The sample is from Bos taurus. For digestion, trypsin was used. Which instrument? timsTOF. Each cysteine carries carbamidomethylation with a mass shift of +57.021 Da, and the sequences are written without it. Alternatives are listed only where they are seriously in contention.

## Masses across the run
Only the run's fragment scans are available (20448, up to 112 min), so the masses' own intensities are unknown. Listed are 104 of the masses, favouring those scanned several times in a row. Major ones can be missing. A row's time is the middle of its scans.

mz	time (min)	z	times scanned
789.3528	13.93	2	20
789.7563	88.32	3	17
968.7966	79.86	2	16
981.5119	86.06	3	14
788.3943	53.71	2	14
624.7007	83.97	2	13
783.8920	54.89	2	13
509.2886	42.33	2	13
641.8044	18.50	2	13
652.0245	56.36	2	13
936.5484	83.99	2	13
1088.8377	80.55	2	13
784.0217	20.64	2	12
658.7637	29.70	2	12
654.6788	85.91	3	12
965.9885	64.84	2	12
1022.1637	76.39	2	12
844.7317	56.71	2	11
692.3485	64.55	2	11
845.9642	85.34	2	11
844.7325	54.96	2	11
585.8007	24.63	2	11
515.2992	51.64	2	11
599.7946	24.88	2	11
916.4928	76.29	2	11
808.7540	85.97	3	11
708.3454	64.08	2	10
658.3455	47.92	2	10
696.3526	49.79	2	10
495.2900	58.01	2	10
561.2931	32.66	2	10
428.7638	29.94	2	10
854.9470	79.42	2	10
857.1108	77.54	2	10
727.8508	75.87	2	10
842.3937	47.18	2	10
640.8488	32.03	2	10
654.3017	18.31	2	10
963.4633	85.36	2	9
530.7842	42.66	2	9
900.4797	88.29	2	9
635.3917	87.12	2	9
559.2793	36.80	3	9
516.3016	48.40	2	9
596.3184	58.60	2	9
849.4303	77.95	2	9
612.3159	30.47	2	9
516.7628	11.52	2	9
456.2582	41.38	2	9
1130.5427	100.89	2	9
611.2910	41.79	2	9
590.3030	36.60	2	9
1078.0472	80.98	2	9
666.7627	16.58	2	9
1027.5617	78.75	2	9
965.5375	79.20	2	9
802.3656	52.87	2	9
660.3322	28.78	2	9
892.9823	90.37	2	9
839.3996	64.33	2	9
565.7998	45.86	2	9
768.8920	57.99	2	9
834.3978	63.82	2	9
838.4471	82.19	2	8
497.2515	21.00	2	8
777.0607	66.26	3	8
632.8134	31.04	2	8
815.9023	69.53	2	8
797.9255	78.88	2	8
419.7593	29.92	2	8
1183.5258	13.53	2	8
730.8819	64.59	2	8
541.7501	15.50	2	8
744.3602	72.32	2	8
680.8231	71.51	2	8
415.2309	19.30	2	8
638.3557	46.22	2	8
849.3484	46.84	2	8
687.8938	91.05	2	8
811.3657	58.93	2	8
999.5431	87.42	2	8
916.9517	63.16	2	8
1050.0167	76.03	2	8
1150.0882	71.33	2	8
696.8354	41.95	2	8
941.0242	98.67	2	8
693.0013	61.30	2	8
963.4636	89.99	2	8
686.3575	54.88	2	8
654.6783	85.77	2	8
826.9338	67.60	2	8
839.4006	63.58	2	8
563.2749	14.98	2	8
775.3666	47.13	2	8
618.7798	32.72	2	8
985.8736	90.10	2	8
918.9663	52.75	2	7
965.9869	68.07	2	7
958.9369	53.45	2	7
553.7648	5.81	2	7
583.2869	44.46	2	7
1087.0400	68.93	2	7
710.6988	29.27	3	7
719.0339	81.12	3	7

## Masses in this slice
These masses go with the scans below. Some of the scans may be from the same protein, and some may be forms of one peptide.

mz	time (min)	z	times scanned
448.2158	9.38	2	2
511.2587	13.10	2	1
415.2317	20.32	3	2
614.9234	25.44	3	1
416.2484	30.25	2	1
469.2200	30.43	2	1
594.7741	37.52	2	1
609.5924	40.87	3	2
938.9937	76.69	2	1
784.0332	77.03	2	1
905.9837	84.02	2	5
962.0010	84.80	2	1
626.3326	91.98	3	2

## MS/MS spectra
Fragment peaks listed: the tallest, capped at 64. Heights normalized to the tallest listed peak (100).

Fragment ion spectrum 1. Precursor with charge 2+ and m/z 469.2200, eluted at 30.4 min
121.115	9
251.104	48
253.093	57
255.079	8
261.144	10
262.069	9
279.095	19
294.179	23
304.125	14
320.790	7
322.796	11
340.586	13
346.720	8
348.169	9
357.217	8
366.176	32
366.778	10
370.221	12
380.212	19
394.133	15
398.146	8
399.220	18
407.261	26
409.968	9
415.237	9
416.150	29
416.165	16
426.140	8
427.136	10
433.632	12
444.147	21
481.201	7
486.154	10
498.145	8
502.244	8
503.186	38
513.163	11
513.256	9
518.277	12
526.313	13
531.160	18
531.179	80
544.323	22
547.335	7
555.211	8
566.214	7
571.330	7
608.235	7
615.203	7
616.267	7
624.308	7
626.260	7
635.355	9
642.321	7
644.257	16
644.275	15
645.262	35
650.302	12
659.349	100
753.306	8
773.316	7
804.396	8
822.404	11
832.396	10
Suggested sequence: DYDHLFK
Certainty: 99%
Source protein: Ras-related protein Rab-35 (RAB35, A5D7E0)
Ion assignments: 659.35 [y5] | 531.18 [b4] | 251.10 [a2] | 503.19 [a4] | 366.18 [int. DHL] | 416.15 [int. YDH] | 407.26 [y3] | 294.18 [y2] | 544.32 [y4] | 279.10 [b2] | 644.28 [b5] | 526.31 [y4-H2O] | 513.16 [b4-H2O] | 822.40 [y6] | 804.40 [y6-H2O] | 616.27 [a5] | 642.32 [y5-NH3] | 773.32 [b6-H2O] | 626.26 [b5-H2O]

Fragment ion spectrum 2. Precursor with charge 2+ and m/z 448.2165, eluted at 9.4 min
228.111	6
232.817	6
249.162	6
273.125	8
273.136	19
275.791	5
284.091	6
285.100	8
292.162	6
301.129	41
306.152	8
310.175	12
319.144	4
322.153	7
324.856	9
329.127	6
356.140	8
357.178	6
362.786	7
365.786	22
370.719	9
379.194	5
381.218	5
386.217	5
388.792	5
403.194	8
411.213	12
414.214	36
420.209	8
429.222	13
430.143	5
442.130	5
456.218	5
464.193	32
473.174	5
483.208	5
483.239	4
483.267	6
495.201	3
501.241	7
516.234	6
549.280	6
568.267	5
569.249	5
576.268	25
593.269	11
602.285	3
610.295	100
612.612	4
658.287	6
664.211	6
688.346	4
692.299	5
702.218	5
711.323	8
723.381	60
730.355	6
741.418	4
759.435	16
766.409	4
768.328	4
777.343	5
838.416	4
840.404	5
Suggested sequence: GDLYHYK
Certainty: 95%
Source protein: Complement C5 (C5, F1MY85)
Ion assignments: 610.30 [y4] | 723.38 [y5] | 414.21 [int. LYH] | 464.19 [int. YHY] | 429.22 [y3-H2O] | 310.18 [y2] | 593.27 [y4-NH3] | 838.42 [y6]

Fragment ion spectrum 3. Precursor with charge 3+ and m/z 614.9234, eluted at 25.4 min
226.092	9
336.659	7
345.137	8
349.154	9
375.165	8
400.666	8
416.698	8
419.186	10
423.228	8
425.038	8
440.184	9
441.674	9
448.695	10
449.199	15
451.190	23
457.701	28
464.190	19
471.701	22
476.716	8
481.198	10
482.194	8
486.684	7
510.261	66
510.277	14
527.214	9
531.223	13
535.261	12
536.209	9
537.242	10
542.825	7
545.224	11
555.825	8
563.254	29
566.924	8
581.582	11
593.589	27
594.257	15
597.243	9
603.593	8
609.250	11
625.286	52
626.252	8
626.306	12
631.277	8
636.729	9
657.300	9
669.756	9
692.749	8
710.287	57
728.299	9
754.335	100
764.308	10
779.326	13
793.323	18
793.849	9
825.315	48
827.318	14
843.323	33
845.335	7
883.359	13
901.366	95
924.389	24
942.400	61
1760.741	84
Suggested sequence: EQSHVM(+15.99)DVM(+15.99)EDSFTR
Certainty: 99%
Source protein: Clusterin (CLU, P17697)
Ion assignments: 754.34 [y6] | 901.37 [y7] | 510.26 [y4] | 942.40 [b8] | 710.29 [b6-H2O] | 625.29 [y5] | 825.32 [b7-H2O] | 843.32 [b7] | 563.25 [b5-H2O] | 593.59 [precursor-CH4SO^3] | 924.39 [b8-H2O] | 451.19 [y7^2] | 471.70 [b8^2] | 464.19 [b4-H2O] | 793.32 [y13^2] | 779.33 [b7-CH4SO] | 883.36 [y7-H2O] | 609.25 [precursor-NH3^3] | 545.22 [b9^2] | 419.19 [y7-CH4SO^2] | 536.21 [b9-H2O^2] | 728.30 [b6] | 345.14 [b3] | 423.23 [y3] | 482.19 [b4]

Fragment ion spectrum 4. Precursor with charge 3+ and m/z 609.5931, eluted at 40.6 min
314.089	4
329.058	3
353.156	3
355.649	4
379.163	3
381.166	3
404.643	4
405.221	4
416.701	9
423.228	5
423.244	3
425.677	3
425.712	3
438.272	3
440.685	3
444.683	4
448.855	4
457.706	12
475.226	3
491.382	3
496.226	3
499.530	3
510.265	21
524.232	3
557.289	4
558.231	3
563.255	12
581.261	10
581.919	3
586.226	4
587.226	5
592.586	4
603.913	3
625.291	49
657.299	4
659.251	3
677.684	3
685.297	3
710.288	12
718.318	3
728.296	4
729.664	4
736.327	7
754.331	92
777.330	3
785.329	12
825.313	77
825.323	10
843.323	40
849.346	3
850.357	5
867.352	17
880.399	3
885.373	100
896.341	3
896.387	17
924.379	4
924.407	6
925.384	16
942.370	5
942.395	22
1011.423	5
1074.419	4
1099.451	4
Compared with scan 3, the neutral mass is about 15.99 Da lighter. Shared peaks include that scan's b6, b7, b8, y3, y4, y5 and y6. Moved by the same mass, divided by the ion's charge: scan 3's y7 to 885.37, y13^2 to 785.33.
Suggested sequence: EQSHVM(+15.99)DVMEDSFTR
Certainty: 99%
Source protein: Clusterin (CLU, P17697)
Ion assignments: 885.37 [y7] | 754.33 [y6] | 625.29 [y5] | 843.32 [b7] | 942.40 [b8] | 510.27 [y4] | 867.35 [y7-H2O] | 925.38 [b8-NH3] | 785.33 [y13^2] | 710.29 [b6-H2O] | 563.26 [b5-H2O] | 825.32 [b7-H2O] | 581.26 [b5] | 736.33 [y6-H2O] | 423.23 [y3] | 728.30 [b6] | 405.22 [y3-H2O] | 355.65 [b6-H2O^2] | 1099.45 [y9] | 924.38 [b8-H2O] | 659.25 [b11^2] | 353.16 [int. QSH] | 849.35 [y14^2] | 603.91 [precursor-NH3^3]

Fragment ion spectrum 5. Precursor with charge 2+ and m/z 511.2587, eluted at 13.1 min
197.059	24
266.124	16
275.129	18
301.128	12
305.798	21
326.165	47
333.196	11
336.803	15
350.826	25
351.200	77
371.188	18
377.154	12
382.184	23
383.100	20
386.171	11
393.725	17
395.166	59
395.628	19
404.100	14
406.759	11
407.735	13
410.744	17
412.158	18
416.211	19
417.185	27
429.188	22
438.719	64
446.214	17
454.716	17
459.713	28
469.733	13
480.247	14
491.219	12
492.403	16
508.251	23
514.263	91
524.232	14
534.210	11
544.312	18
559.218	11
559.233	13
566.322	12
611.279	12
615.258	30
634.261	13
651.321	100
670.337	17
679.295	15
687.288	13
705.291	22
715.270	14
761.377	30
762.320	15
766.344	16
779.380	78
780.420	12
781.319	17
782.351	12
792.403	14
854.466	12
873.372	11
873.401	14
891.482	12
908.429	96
Suggested sequence: IEQHYFGK
Certainty: 99%
Source protein: Metaxin-2 (MTX2, F6RBN9)
Ion assignments: 651.32 [y5] | 908.43 [y7] | 514.26 [y4] | 779.38 [y6] | 351.20 [y3] | 395.17 [int. EQH] | 326.17 [y5^2] | 508.25 [b4] | 429.19 [int. QHY] | 371.19 [b3] | 454.72 [y7^2] | 377.15 [int. EQH-H2O] | 491.22 [b4-NH3]

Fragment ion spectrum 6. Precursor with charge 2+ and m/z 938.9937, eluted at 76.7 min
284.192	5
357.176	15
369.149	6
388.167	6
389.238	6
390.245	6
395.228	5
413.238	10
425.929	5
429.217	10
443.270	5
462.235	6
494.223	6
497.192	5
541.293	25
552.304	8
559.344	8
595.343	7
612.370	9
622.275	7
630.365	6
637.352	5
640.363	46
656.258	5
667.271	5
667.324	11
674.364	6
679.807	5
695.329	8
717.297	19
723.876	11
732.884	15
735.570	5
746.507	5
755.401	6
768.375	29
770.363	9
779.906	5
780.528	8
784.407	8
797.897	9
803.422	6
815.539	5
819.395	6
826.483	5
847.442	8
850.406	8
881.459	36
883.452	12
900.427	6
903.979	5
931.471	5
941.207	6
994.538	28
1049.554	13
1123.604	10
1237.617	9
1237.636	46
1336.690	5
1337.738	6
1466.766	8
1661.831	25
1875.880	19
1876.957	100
Suggested sequence: ALVEQVDQLLTDYEIK
Certainty: 99%
Source protein: Complement C5 (C5, F1MY85)
Ion assignments: 640.36 [b6] | 1237.64 [y10] | 881.46 [y7] | 768.38 [y6] | 994.54 [y8] | 541.29 [b5] | 732.88 [y12^2] | 357.18 [int. VEQ] | 883.45 [b8] | 667.32 [y5] | 723.88 [y12-H2O^2] | 413.24 [b4] | 612.37 [a6] | 552.30 [y4] | 755.40 [b7] | 389.24 [y3] | 395.23 [b4-H2O] | 284.19 [b3] | 1336.69 [y11]

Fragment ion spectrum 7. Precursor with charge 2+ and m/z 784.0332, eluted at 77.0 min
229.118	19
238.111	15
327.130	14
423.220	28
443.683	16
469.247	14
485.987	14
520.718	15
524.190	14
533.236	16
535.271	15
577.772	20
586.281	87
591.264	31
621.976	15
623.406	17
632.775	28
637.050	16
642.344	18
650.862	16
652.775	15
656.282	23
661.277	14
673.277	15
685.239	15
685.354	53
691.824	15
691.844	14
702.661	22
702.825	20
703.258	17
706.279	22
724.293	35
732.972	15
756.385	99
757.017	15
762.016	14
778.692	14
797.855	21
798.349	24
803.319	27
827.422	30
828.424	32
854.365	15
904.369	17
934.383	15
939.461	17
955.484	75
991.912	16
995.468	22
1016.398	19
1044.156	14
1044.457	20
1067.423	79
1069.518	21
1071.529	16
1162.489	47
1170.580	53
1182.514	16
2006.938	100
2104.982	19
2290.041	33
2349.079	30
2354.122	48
Suggested sequence: none found

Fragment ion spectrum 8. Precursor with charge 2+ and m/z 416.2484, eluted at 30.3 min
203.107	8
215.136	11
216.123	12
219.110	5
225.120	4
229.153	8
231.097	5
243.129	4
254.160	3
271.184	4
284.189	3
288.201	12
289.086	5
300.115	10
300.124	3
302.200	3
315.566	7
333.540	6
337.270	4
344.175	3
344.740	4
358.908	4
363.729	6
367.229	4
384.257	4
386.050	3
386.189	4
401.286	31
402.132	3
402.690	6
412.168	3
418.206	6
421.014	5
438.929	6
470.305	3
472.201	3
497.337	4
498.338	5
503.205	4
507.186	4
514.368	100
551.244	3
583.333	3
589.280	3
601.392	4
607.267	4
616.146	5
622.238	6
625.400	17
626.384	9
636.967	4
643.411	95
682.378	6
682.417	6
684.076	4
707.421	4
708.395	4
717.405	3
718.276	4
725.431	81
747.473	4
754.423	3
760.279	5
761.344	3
Suggested sequence: no peptide assigned

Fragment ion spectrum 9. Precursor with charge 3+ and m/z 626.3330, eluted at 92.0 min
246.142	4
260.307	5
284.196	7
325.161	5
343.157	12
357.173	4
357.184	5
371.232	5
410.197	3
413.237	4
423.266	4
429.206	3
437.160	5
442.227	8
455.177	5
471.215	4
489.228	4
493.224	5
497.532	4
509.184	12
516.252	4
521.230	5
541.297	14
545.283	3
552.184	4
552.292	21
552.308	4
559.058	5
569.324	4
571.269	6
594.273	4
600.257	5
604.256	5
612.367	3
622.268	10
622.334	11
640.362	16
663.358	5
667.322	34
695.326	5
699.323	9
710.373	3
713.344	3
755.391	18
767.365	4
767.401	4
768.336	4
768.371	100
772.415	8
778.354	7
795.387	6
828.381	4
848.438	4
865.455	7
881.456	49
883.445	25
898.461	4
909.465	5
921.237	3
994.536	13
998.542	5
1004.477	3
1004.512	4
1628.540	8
The same neutral mass as scan 6, at another charge, but 15 min later. Shared peaks include that scan's b6, b7, b8, y4, y5, y6, y7 and y8.
Suggested sequence: ALVEQVDQLLTDYEIK
Certainty: 99%
Source protein: Complement C5 (C5, F1MY85)
Ion assignments: 768.37 [y6] | 881.46 [y7] | 667.32 [y5] | 883.45 [b8] | 755.39 [b7] | 640.36 [b6] | 541.30 [b5] | 994.54 [y8] | 509.18 [int. TDYE] | 343.16 [int. QVD] | 284.20 [b3] | 371.23 [y3-H2O] | 493.22 [int. LTDY] | 325.16 [y5-H2O^2] | 552.31 [y4] | 357.17 [int. VEQ] | 471.22 [int. QVDQ] | 413.24 [b4] | 612.37 [a6]

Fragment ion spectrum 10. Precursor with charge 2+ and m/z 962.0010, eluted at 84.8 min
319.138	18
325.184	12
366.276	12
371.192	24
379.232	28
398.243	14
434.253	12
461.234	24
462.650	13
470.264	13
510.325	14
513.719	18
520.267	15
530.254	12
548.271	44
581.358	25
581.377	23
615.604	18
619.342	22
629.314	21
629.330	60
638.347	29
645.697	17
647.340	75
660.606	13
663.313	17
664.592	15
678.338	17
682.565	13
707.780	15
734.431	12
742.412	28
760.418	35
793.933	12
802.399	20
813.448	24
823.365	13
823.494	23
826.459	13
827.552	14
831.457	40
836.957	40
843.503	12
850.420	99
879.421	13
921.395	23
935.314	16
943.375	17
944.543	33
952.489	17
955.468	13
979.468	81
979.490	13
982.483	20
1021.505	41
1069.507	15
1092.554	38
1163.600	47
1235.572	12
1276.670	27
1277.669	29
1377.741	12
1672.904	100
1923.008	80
Suggested sequence: YSPLSVLAIEPDGSIAYK
Certainty: 99%
Source protein: Growth/differentiation factor 9 (GDF9, Q9GK68)
Ion assignments: 1672.90 [y16] | 850.42 [y8] | 979.47 [y9] | 1923.01 [precursor] | 647.34 [b6] | 629.33 [b6-H2O] | 1163.60 [y11] | 548.27 [b5] | 836.96 [y16^2] | 831.46 [b8] | 1092.55 [y10] | 760.42 [b7] | 944.54 [b9] | 638.35 [y6] | 1277.67 [y12+i] | 742.41 [b7-H2O] | 1276.67 [y12] | 813.45 [b8-H2O] | 461.23 [b4] | 619.34 [a6] | 510.33 [int. PLSVL] | 530.25 [b5-H2O]

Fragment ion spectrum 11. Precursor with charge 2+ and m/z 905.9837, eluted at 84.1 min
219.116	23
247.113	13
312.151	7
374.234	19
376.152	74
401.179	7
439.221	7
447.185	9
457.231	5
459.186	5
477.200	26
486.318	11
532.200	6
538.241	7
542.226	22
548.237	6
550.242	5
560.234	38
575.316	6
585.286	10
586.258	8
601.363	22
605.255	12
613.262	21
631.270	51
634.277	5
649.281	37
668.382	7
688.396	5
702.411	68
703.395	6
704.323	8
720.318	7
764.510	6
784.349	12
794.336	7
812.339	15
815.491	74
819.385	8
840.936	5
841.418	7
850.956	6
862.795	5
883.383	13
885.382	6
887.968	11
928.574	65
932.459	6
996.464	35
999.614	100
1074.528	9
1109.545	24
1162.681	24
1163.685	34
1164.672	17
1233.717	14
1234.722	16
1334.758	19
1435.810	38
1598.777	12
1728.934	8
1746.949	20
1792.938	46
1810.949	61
Suggested sequence: M(+15.99)VETTAYALLTNLNLK
Certainty: 99%
Source protein: Complement C5 (C5, F1MY85)
Ion assignments: 999.61 [y9] | 815.49 [y7] | 376.15 [b3] | 702.41 [y6] | 928.57 [y8] | 1810.95 [precursor] | 631.27 [b6-H2O] | 1435.81 [y13] | 560.23 [b5-H2O] | 649.28 [b6] | 996.46 [b9] | 1163.69 [y10+i] | 477.20 [b4] | 1162.68 [y10] | 1109.55 [b10] | 219.12 [a2] | 601.36 [y5] | 374.23 [y3] | 1334.76 [y12] | 1234.72 [y11+i] | 812.34 [b7] | 1233.72 [y11] | 247.11 [b2] | 883.38 [b8] | 784.35 [a7] | 585.29 [b6-CH4SO] | 819.39 [b8-CH4SO] | 312.15 [b3-CH4SO] | 794.34 [b7-H2O] | 459.19 [b4-H2O]

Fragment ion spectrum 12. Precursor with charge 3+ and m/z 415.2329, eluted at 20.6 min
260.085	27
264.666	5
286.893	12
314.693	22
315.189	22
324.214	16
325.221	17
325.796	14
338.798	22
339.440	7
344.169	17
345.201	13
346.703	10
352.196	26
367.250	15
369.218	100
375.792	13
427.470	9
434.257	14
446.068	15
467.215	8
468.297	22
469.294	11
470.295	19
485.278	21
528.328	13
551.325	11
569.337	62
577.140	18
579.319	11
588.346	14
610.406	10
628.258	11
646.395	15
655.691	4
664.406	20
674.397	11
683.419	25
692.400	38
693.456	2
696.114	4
Suggested sequence: not identified

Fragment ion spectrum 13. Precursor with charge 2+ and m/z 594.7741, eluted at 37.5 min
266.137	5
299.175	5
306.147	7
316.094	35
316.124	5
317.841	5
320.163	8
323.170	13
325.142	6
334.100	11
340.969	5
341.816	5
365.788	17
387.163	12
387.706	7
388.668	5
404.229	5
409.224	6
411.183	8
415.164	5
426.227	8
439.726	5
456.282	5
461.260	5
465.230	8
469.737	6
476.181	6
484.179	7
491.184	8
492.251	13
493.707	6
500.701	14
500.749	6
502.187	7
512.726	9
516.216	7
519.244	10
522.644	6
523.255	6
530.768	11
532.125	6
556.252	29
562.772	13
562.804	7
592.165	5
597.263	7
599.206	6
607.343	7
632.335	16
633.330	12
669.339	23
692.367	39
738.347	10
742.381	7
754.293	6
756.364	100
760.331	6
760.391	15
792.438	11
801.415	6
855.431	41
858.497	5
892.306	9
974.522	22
Suggested sequence: EGM(+15.99)VSIM(+15.99)SFR
Certainty: 99%
Source protein: Complement C5 (C5, F1MY85)
Ion assignments: 756.36 [y6] | 855.43 [y7] | 692.37 [y6-CH4SO] | 316.09 [b3-H2O] | 556.25 [y4] | 669.34 [y5] | 492.25 [y4-CH4SO] | 562.77 [precursor-CH4SO^2] | 334.10 [b3] | 738.35 [y6-H2O] | 502.19 [b5-H2O] | 409.22 [y3] | 415.16 [b4-H2O]

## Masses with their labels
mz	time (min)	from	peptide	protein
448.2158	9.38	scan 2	GDLYHYK	Complement C5 (F1MY85)
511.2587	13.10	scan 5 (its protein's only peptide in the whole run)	IEQHYFGK	MTX2 (rests on one peptide)
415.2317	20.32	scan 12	unlabelled	-
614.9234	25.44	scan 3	EQSHVM(+15.99)DVM(+15.99)EDSFTR	CLU
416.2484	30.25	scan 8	unlabelled	-
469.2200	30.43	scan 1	DYDHLFK	RAB35
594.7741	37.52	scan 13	EGM(+15.99)VSIM(+15.99)SFR	Complement C5 (F1MY85)
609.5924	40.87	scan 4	EQSHVM(+15.99)DVMEDSFTR	CLU
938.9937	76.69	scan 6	ALVEQVDQLLTDYEIK	Complement C5 (F1MY85)
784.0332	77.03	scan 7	unlabelled	-
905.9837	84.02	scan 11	M(+15.99)VETTAYALLTNLNLK	Complement C5 (F1MY85)
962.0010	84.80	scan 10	YSPLSVLAIEPDGSIAYK	GDF9
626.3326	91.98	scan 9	ALVEQVDQLLTDYEIK	Complement C5 (F1MY85)

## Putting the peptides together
- Scans 2, 6, 9, 11 and 13: 4 peptides of Complement C5 (C5, F1MY85). These scans cover residues 1051-1060, 1247-1262, 1321-1327 and 1439-1454 of its 1677 residues.